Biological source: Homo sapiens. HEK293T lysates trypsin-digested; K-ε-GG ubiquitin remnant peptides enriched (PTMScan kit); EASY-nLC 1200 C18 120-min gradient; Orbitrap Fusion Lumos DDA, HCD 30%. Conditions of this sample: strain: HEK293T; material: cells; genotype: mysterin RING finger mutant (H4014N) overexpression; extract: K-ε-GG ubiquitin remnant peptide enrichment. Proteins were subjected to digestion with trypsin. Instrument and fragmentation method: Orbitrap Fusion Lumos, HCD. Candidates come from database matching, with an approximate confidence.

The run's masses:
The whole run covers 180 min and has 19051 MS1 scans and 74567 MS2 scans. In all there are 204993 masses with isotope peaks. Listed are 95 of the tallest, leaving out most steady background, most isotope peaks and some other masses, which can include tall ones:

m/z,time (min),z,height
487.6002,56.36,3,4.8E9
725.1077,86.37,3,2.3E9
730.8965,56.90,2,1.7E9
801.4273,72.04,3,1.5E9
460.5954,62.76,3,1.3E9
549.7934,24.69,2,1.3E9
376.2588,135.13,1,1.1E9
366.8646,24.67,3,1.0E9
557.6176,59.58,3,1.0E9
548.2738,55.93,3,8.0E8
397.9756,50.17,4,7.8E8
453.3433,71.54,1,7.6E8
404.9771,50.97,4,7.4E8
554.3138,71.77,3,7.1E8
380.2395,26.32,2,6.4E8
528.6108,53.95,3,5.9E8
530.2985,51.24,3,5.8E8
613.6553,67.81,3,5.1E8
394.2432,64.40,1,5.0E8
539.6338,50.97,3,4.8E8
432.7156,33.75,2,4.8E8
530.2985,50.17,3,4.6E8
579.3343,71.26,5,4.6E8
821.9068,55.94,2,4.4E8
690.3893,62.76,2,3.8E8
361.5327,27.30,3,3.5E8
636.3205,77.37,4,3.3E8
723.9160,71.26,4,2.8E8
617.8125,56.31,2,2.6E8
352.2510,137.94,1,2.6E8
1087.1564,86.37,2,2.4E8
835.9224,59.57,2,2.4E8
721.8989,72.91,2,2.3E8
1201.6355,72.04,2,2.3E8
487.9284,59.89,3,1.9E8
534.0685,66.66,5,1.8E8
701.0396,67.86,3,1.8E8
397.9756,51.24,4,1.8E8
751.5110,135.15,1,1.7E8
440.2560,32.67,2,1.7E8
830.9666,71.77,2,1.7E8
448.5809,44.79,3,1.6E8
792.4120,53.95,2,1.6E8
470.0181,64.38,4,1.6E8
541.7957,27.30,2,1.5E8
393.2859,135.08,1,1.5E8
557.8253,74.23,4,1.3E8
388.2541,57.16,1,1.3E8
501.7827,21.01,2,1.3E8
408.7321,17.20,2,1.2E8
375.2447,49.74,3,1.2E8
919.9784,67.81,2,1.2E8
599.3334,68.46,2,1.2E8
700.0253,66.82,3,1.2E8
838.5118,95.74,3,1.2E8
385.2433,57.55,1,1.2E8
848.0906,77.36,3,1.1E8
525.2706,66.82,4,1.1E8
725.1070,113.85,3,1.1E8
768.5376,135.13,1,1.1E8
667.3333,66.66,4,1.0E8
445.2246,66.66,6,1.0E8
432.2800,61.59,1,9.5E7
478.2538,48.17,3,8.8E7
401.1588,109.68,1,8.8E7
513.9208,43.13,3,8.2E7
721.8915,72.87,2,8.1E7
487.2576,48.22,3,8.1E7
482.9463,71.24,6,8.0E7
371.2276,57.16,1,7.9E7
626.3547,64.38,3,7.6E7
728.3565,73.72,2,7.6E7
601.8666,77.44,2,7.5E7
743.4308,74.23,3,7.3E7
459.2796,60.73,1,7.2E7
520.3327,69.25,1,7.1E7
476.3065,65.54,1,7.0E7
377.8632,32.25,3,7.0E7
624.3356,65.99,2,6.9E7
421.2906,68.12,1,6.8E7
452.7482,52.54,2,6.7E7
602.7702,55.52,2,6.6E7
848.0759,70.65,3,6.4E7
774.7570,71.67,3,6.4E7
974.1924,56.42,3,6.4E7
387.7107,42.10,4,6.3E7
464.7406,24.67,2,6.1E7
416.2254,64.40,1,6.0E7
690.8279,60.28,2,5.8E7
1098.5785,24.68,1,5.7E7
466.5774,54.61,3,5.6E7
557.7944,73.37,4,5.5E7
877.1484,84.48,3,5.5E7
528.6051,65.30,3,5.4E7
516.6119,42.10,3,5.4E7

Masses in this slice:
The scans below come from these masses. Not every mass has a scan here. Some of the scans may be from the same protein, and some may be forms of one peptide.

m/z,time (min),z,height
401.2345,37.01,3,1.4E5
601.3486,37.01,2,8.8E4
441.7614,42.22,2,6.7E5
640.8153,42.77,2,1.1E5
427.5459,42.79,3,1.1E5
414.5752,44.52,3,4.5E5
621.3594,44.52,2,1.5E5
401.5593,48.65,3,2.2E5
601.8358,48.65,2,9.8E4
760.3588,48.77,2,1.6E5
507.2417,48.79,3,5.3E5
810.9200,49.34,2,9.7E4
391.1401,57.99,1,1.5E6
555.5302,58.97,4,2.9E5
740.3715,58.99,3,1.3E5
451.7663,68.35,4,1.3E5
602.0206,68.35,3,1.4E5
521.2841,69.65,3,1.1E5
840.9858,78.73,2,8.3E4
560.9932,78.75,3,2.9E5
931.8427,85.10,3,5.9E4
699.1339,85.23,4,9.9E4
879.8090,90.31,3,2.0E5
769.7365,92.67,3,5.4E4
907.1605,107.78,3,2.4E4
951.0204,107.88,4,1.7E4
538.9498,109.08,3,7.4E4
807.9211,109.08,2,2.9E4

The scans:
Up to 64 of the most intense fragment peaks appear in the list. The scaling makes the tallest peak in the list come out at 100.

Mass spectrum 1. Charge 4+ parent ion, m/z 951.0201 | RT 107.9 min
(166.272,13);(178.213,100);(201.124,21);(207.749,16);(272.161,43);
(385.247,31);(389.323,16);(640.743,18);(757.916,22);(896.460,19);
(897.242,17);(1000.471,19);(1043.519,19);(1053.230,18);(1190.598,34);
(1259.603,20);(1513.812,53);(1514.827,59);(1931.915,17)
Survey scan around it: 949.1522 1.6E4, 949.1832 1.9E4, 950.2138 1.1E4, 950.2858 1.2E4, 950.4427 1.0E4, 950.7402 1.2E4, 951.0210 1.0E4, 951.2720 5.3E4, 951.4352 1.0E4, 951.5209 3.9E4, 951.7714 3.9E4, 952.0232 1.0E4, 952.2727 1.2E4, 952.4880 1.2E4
Assignment: SLALIFNSLQGQLHPTPDLK[+114.0429]PLLSNEVIWLDSK
ID confidence: 60%
Competing matches: none of these, probability 40%
From: Kinesin-like protein KIF20A (KIF20A, O95235), if the peptide is right
Ions assigned: 1190.598 = y10 | 1513.812 = y13 +PLL | 201.124 = b2 +SL | 272.161 = b3 +A | 385.247 = b4 +L | 1514.827 = y13 iso1

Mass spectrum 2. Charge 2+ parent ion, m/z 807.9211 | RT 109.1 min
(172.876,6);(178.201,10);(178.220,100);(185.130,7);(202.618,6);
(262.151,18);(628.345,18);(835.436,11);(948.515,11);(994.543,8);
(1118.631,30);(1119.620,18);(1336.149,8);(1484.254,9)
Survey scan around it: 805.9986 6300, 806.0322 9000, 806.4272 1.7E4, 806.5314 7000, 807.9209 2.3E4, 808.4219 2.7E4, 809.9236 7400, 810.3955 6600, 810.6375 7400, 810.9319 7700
Assignment: DLMHGLITLMLDSR
ID confidence: 90%
Competing matches: none in contention
From: Cytoskeleton-associated protein 5 (CKAP5, Q14008)
Ions assigned: 262.151 = y2 +SR | 835.436 = y7 | 948.515 = y8 +I | 1118.631 = y10 +GL | 628.345 = y11^2 +H | 994.543 = b9

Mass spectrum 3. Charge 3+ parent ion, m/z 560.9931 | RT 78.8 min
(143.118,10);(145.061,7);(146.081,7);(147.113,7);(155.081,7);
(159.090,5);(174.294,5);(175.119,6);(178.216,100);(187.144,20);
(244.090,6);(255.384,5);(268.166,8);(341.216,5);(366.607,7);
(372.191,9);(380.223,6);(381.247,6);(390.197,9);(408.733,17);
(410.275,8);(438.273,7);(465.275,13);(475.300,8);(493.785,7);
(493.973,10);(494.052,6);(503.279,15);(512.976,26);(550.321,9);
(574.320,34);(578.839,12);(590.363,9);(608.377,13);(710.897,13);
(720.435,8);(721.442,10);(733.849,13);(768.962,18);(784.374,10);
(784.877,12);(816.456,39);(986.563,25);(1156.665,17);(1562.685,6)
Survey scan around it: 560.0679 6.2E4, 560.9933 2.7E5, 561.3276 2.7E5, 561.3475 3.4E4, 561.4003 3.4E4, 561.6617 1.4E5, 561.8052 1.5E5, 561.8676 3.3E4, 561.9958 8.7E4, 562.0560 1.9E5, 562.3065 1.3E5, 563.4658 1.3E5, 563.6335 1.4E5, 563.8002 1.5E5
Assignment: SGPGLIGLGIK[+114.0429]ALQDK
ID confidence: 99%
Competing matches: none in contention
From: Superkiller complex protein 3 (SKIC3, Q6PGP7)
Ions assigned: 147.113 = y1 +K | 390.197 = y3 +QD | 503.279 = y4 +L | 574.320 = y5 +A | 816.456 = y6 +K[+114.0429] | 408.733 = y6^2 | 465.275 = y7^2 +I | 986.563 = y8 +G | 493.785 = y8^2 | 550.321 = y9^2 +L | 1156.665 = y10 +G | 578.839 = y10^2 | 720.435 = y13^2 +GLI | 768.962 = y14^2 +P | 512.976 = y14^3 | 145.061 = b2 +SG | 372.191 = y3-18 | 155.081 = int. GP | 244.090 = int. QD | 268.166 = int. PGL | 341.216 = int. GLIG | 381.247 = int. PGLI | 438.273 = int. PGLIG

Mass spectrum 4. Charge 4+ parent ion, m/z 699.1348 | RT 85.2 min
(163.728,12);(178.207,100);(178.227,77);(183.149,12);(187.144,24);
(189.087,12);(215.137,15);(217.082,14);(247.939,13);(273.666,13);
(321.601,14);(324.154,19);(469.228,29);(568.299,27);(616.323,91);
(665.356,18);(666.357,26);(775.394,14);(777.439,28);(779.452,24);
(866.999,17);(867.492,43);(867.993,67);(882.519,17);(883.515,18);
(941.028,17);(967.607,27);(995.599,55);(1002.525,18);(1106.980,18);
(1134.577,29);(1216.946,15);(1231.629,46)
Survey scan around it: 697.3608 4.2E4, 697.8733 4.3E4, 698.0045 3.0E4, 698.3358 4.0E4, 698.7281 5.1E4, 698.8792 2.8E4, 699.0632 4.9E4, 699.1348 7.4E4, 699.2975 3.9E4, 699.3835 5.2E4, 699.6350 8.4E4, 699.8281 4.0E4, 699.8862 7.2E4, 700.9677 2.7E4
Assignment: RLK[+114.0429]AELGIPLEEVPPEEINYLTR
ID confidence: 90%
Competing matches: none in contention
From: Isopentenyl-diphosphate Delta-isomerase 1 (IDI1, Q13907)
Ions assigned: 666.357 = y5 | 779.452 = y6 +I | 1134.577 = y9 +PEE | 1231.629 = y10 +P | 616.323 = y10^2 | 882.519 = b7 | 995.599 = b8 +I | 967.607 = a8 | 324.154 = int. PPE | 469.228 = int. PLEE | 568.299 = int. PLEEV | 883.515 = b7 iso1

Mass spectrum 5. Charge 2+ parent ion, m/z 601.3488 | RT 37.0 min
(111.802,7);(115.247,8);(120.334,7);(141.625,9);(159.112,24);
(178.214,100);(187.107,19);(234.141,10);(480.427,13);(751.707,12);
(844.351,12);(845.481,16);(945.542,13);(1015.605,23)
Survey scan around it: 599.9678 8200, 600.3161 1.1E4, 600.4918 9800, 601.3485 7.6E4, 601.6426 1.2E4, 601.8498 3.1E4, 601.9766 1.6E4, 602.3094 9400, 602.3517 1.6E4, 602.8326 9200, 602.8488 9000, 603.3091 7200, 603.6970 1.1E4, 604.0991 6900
Assignment: SVAVQK[+114.0429]QISK
ID confidence: 85%
Competing matches: none of these, probability 15%
From: Superkiller complex protein 3 (SKIC3, Q6PGP7)
Ions assigned: 234.141 = y2 +SK | 845.481 = y6 | 1015.605 = y8 +AV | 187.107 = b2 +SV | 159.112 = a2

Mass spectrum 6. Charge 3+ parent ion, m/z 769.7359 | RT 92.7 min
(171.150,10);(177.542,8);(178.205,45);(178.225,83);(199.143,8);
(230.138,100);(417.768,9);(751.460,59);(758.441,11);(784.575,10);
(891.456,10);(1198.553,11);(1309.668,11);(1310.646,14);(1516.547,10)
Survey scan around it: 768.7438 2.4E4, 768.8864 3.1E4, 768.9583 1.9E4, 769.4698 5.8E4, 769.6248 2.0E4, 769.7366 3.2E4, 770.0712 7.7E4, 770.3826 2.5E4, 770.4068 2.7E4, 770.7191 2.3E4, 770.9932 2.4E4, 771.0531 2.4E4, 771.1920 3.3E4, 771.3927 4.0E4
Assignment: VVLDVGSGTGILC[+57.0215]MFAAK[+114.0429]AGAR
ID confidence: 60%
Competing matches: none of these, probability 40%
From: Protein arginine N-methyltransferase 1 (PRMT1, Q99873), if the peptide is right
Ions assigned: 758.441 = y7 | 1309.668 = y11 | 891.456 = y17^2 | 199.143 = b2 +VV | 171.150 = a2

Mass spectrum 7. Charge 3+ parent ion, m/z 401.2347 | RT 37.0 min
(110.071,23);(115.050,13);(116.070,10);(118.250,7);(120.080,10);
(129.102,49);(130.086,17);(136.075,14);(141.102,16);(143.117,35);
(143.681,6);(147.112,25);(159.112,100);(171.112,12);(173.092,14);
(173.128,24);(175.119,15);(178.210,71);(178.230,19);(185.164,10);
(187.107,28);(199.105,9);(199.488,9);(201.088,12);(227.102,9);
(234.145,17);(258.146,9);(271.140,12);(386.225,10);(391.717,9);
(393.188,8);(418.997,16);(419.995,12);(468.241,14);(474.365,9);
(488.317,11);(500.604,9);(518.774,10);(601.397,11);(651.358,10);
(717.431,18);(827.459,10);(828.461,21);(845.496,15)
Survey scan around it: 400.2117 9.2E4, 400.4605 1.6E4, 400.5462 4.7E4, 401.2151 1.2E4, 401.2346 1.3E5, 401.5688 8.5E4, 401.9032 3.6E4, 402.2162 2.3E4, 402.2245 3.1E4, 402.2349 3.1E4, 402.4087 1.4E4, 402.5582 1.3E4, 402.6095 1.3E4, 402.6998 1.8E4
The same neutral mass as scan 5, at another charge and at about the same time. Recurring here: scan 5's b2, y2 and y6.
Assignment: SVAVQK[+114.0429]QISK
ID confidence: 99%
Competing matches: none in contention
From: Superkiller complex protein 3 (SKIC3, Q6PGP7)
Ions assigned: 147.112 = y1 +K | 234.145 = y2 +S | 717.431 = y5 +K[+114.0429]QI | 845.496 = y6 +Q | 187.107 = b2 +SV | 258.146 = b3 +A | 129.102 = y1-18 | 130.086 = y1-17 | 827.459 = y6-18 | 828.461 = y6-17 | 468.241 = b5-17 | 159.112 = a2

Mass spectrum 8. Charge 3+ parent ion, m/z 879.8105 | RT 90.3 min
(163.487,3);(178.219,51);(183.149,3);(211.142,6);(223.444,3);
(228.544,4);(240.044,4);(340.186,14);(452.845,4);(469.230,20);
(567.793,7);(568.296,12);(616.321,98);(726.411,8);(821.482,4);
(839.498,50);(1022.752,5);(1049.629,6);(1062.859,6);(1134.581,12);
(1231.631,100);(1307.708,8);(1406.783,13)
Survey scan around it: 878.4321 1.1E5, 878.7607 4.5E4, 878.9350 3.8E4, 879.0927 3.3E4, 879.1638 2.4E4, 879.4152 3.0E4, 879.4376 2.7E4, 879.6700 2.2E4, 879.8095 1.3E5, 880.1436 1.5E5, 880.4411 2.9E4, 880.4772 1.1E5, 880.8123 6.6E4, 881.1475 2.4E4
Compared with scan 4, this peptide measures about 156.10 Da lighter. The peaks in common include that scan's y9, y10 and y10^2. Moved by the same mass: scan 4's b7 to 726.411 (b6 here), b8 to 839.498 (b7 here).
Assignment: LK[+114.0429]AELGIPLEEVPPEEINYLTR
ID confidence: 90%
Competing matches: none in contention
From: Isopentenyl-diphosphate Delta-isomerase 1 (IDI1, Q13907)
Ions assigned: 1134.581 = y9 | 567.793 = y9^2 | 1231.631 = y10 +P | 616.321 = y10^2 | 726.411 = b6 | 839.498 = b7 +I | 1049.629 = b9 +PL | 1307.708 = b11 +EE | 1406.783 = b12 +V | 821.482 = b7-18 | 183.149 = int. IP-28 | 211.142 = int. IP | 340.186 = int. PLE | 469.230 = int. PLEE | 568.296 = int. PLEEV

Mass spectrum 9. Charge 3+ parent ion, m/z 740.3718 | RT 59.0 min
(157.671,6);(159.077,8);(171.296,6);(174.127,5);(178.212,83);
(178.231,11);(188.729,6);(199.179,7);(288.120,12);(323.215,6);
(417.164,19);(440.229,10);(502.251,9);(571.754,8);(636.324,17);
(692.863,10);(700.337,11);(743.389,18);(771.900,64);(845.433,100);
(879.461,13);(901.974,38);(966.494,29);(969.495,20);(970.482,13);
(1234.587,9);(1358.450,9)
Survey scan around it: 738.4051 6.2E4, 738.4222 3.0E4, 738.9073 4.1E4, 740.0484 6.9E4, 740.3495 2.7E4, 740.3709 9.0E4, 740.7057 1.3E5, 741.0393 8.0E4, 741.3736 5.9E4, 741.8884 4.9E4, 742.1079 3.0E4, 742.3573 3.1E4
Assignment: TGEEIFGTIGMRPNAK[+114.0429]NNR
ID confidence: 90%
Competing matches: none in contention
From: Protein arginine N-methyltransferase 1 (PRMT1, Q99873)
Ions assigned: 636.324 = y10^2 | 692.863 = y11^2 +I | 743.389 = y12^2 +T | 771.900 = y13^2 +G | 845.433 = y14^2 +F | 901.974 = y15^2 +I | 966.494 = y16^2 +E | 159.077 = b2 +TG | 288.120 = b3 +E | 417.164 = b4 +E

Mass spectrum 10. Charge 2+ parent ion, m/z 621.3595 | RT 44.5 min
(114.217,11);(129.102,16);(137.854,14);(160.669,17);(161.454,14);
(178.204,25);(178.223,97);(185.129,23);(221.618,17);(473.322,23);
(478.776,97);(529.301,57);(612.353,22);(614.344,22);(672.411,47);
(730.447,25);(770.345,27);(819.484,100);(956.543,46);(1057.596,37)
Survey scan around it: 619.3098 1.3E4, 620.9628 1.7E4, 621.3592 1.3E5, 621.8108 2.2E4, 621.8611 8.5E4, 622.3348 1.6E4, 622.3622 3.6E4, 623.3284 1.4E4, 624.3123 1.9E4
Assignment: ALTHFLK[+114.0429]AAR
ID confidence: 90%
Competing matches: none in contention
From: Superkiller complex protein 3 (SKIC3, Q6PGP7)
Ions assigned: 672.411 = y5 | 819.484 = y6 +F | 956.543 = y7 +H | 478.776 = y7^2 | 1057.596 = y8 +T | 529.301 = y8^2 | 185.129 = b2 +AL | 612.353 = prec-18^2

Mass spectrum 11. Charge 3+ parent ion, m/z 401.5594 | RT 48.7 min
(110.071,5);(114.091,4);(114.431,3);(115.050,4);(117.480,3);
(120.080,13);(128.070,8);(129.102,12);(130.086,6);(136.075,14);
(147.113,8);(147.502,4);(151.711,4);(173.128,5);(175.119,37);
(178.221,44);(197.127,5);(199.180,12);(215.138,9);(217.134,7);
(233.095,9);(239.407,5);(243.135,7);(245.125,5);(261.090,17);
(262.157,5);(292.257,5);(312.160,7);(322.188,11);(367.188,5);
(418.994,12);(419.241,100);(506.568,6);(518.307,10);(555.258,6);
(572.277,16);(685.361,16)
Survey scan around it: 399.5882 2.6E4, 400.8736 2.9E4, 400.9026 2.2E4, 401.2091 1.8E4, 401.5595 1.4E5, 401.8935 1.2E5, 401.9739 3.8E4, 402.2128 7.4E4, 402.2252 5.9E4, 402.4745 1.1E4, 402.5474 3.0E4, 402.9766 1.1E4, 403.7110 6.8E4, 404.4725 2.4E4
Assignment: SK[+114.0429]QNLVPFR
ID confidence: 99%
Competing matches: none in contention
From: Kinesin-like protein KIF20A (KIF20A, O95235)
Ions assigned: 175.119 = y1 +R | 322.188 = y2 +F | 419.241 = y3 +P | 518.307 = y4 +V | 572.277 = b4 | 685.361 = b5 +L | 197.127 = int. VP | 120.080 = imm(F)

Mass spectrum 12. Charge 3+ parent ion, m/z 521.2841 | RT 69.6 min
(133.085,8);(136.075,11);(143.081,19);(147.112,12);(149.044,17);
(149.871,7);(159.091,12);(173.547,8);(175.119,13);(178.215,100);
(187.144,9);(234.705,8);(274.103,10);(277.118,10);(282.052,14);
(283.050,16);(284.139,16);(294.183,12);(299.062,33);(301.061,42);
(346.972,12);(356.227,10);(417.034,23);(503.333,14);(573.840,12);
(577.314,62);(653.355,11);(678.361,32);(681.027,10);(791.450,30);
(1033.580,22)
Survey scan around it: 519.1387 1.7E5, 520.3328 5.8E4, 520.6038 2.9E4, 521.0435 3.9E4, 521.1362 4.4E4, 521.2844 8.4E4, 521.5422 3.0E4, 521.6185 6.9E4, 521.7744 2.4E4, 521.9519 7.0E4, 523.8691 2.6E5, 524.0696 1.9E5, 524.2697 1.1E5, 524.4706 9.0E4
Assignment: AASGEIK[+114.0429]ITPWFK
ID confidence: 99%
Competing matches: none in contention
From: Isopentenyl-diphosphate Delta-isomerase 1 (IDI1, Q13907)
Ions assigned: 147.112 = y1 +K | 294.183 = y2 +F | 577.314 = y4 +PW | 678.361 = y5 +T | 791.450 = y6 +I | 1033.580 = y7 +K[+114.0429] | 573.840 = y8^2 +I | 143.081 = b2 +AA | 274.103 = int. SGE | 159.091 = imm(W)

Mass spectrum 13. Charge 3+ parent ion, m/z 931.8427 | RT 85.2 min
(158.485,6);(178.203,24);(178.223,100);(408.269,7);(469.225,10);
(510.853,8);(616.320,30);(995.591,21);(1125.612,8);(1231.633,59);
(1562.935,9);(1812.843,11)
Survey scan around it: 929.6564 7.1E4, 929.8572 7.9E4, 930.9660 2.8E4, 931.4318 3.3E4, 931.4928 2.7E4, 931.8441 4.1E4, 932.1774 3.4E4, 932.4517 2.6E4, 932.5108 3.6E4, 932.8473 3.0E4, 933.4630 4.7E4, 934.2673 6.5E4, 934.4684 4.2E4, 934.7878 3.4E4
Same neutral mass as scan 4, in a different charge state and at about the same time. Shared peaks include that scan's b8, y10 and y10^2.
Assignment: RLK[+114.0429]AELGIPLEEVPPEEINYLTR
ID confidence: 60%
Competing matches: none of these, probability 40%
From: Isopentenyl-diphosphate Delta-isomerase 1 (IDI1, Q13907), if the peptide is right
Ions assigned: 1231.633 = y10 | 616.320 = y10^2 | 995.591 = b8

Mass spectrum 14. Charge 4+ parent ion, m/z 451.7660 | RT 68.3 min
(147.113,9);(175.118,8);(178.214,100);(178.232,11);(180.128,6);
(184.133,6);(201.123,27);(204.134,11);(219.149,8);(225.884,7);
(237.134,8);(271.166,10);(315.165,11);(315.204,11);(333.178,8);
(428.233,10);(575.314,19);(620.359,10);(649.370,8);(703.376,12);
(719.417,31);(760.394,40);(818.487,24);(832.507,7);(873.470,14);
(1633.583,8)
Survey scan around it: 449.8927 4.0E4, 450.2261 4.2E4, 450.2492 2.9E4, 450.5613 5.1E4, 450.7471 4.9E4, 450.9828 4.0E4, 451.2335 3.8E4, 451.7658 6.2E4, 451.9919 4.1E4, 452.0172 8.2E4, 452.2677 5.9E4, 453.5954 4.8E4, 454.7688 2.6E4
Assignment: VNVHVLGVLLGQK[+114.0429]EGK
ID confidence: 99%
Competing matches: none in contention
From: Superkiller complex protein 3 (SKIC3, Q6PGP7)
Ions assigned: 147.113 = y1 +K | 204.134 = y2 +G | 333.178 = y3 +E | 575.314 = y4 +K[+114.0429] | 703.376 = y5 +Q | 760.394 = y6 +G | 873.470 = y7 +L | 719.417 = b7 | 818.487 = b8 +V | 315.165 = y3-18 | 428.233 = y7-18^2 | 237.134 = int. VH

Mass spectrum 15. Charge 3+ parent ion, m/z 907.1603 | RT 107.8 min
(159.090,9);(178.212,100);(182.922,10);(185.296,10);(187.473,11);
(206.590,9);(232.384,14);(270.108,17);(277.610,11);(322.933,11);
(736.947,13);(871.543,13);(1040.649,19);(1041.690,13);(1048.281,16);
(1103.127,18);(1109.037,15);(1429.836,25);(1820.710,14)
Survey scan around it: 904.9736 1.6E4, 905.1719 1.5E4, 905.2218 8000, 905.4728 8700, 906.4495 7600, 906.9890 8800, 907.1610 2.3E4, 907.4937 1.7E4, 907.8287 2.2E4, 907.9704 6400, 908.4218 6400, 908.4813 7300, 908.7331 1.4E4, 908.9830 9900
Assignment: ASELNPESIYSVFK[+114.0429]VAAIQQILGK
ID confidence: 60%
Competing matches: none of these, probability 40%
From: Superkiller complex protein 3 (SKIC3, Q6PGP7), if the peptide is right
Ions assigned: 1040.649 = y10 | 1429.836 = y12 +FK[+114.0429] | 1103.127 = y19^2 | 270.108 = b3-18

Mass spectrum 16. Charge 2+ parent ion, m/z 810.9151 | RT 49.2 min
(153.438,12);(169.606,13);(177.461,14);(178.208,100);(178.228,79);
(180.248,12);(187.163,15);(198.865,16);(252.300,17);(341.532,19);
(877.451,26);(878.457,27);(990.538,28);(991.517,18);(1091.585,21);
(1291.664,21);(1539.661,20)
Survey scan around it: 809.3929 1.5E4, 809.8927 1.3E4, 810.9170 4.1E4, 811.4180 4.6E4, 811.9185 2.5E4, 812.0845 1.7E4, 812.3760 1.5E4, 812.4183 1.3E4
Assignment: ISEAETLC[+57.0215]TK[+114.0429]NLK
ID confidence: 75%
Competing matches: ISEAETLC[+57.0215]TKNLK[+114.0429], probability 15%
The fragments leave the site open.
From: Superkiller complex protein 3 (SKIC3, Q6PGP7)
Ions assigned (top candidate): 877.451 = y6 | 990.538 = y7 +L | 1091.585 = y8 +T | 1291.664 = y10 +AE | 878.457 = y6 iso1

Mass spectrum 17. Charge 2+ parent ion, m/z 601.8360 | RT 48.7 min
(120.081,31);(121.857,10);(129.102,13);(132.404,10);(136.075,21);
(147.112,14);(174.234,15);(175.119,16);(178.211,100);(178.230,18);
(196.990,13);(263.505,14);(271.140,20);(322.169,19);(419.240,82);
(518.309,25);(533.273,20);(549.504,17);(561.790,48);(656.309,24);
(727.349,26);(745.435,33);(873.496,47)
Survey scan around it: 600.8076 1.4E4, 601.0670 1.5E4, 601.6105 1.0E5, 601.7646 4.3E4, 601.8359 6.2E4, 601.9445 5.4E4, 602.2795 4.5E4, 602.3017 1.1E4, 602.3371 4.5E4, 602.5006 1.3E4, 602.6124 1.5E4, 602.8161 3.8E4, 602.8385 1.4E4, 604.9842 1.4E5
The same neutral mass as scan 11, in a different charge state and at about the same time. Recurring here: scan 11's y1, y3 and y4.
Assignment: SK[+114.0429]QNLVPFR
ID confidence: 99%
Competing matches: none in contention
From: Kinesin-like protein KIF20A (KIF20A, O95235)
Ions assigned: 175.119 = y1 +R | 419.240 = y3 +PF | 518.309 = y4 +V | 745.435 = y6 +NL | 873.496 = y7 +Q | 120.081 = imm(F)

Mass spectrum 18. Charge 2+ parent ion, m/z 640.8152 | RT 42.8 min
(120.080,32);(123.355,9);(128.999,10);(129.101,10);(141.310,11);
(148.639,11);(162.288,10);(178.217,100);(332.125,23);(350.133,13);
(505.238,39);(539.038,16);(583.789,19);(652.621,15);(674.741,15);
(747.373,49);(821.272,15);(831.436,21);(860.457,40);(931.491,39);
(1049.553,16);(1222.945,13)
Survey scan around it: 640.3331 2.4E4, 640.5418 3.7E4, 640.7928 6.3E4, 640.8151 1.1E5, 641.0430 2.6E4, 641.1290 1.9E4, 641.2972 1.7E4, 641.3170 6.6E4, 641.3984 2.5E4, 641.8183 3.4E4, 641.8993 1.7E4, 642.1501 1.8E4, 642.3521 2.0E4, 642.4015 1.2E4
Assignment: DSFALK[+114.0429]SNER
ID confidence: 90%
Competing matches: none in contention
From: Kinesin-like protein KIF20A (KIF20A, O95235)
Ions assigned: 505.238 = y4 | 747.373 = y5 +K[+114.0429] | 860.457 = y6 +L | 931.491 = y7 +A | 350.133 = b3 +DSF | 332.125 = b3-18 | 120.080 = imm(F)

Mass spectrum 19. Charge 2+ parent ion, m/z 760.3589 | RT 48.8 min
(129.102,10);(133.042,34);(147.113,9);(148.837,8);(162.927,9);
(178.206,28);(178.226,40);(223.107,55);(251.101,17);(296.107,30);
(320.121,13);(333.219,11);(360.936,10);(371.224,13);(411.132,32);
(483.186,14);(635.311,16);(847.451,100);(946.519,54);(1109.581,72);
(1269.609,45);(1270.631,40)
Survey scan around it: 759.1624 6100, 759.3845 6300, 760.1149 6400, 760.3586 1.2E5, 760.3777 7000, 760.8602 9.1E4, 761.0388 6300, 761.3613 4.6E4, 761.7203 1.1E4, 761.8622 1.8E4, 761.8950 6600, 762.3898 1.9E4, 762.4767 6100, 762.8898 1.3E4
Assignment: SYC[+57.0215]YVSK[+114.0429]EELK
ID confidence: 99%
Competing matches: none in contention
From: Isopentenyl-diphosphate Delta-isomerase 1 (IDI1, Q13907)
Ions assigned: 147.113 = y1 +K | 847.451 = y6 | 946.519 = y7 +V | 1109.581 = y8 +Y | 1269.609 = y9 +C[+57.0215] | 635.311 = y9^2 | 251.101 = b2 +SY | 411.132 = b3 +C[+57.0215] | 129.102 = y1-18 | 371.224 = y3-18 | 223.107 = a2 | 133.042 = imm(C(cam))

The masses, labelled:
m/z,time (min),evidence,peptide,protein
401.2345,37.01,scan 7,SVAVQK[+114.0429]QISK,SKIC3
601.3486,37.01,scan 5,SVAVQK[+114.0429]QISK,SKIC3
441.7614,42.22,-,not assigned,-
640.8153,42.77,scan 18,DSFALK[+114.0429]SNER,KIF20A
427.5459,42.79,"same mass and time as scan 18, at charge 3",DSFALK[+114.0429]SNER,KIF20A
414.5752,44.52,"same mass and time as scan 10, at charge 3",ALTHFLK[+114.0429]AAR,SKIC3
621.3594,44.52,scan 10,ALTHFLK[+114.0429]AAR,SKIC3
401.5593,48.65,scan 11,SK[+114.0429]QNLVPFR,KIF20A
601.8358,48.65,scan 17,SK[+114.0429]QNLVPFR,KIF20A
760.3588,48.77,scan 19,SYC[+57.0215]YVSK[+114.0429]EELK,IDI1
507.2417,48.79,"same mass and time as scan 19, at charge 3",SYC[+57.0215]YVSK[+114.0429]EELK,IDI1
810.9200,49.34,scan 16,ISEAETLC[+57.0215]TK[+114.0429]NLK (site uncertain),SKIC3
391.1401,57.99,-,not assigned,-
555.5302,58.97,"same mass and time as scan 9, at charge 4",TGEEIFGTIGMRPNAK[+114.0429]NNR,PRMT1
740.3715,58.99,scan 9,TGEEIFGTIGMRPNAK[+114.0429]NNR,PRMT1
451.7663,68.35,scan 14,VNVHVLGVLLGQK[+114.0429]EGK,SKIC3
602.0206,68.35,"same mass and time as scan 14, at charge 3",VNVHVLGVLLGQK[+114.0429]EGK,SKIC3
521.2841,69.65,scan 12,AASGEIK[+114.0429]ITPWFK,IDI1
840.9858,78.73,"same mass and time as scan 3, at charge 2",SGPGLIGLGIK[+114.0429]ALQDK,SKIC3
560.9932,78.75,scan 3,SGPGLIGLGIK[+114.0429]ALQDK,SKIC3
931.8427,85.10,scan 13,RLK[+114.0429]AELGIPLEEVPPEEINYLTR (uncertain),"IDI1, if the peptide is right"
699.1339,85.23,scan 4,RLK[+114.0429]AELGIPLEEVPPEEINYLTR,IDI1
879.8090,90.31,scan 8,LK[+114.0429]AELGIPLEEVPPEEINYLTR,IDI1
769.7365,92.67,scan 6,VVLDVGSGTGILC[+57.0215]MFAAK[+114.0429]AGAR (uncertain),"PRMT1, if the peptide is right"
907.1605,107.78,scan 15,ASELNPESIYSVFK[+114.0429]VAAIQQILGK (uncertain),"SKIC3, if the peptide is right"
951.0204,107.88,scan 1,SLALIFNSLQGQLHPTPDLK[+114.0429]PLLSNEVIWLDSK (uncertain),"KIF20A, if the peptide is right"
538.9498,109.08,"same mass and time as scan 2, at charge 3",DLMHGLITLMLDSR,CKAP5
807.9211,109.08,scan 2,DLMHGLITLMLDSR,CKAP5

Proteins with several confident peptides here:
- Scans 3, 5, 7, 10, 14 and 16: 5 peptides of Superkiller complex protein 3 (SKIC3, Q6PGP7). These scans cover residues 271-286, 478-487, 735-750, 1175-1184 and 1342-1354 of its 1564 residues. Scan 15 may belong here too.
- Scans 4, 8, 12 and 19: 4 peptides of Isopentenyl-diphosphate Delta-isomerase 1 (IDI1, Q13907). These scans cover residues 111-133, 170-180 and 186-198 of its 227 residues. Scan 13 may belong here too.
- Scans 11, 17 and 18: 2 peptides of Kinesin-like protein KIF20A (KIF20A, O95235). These scans cover residues 103-112 and 452-460 of its 890 residues. Scan 1 may belong here too.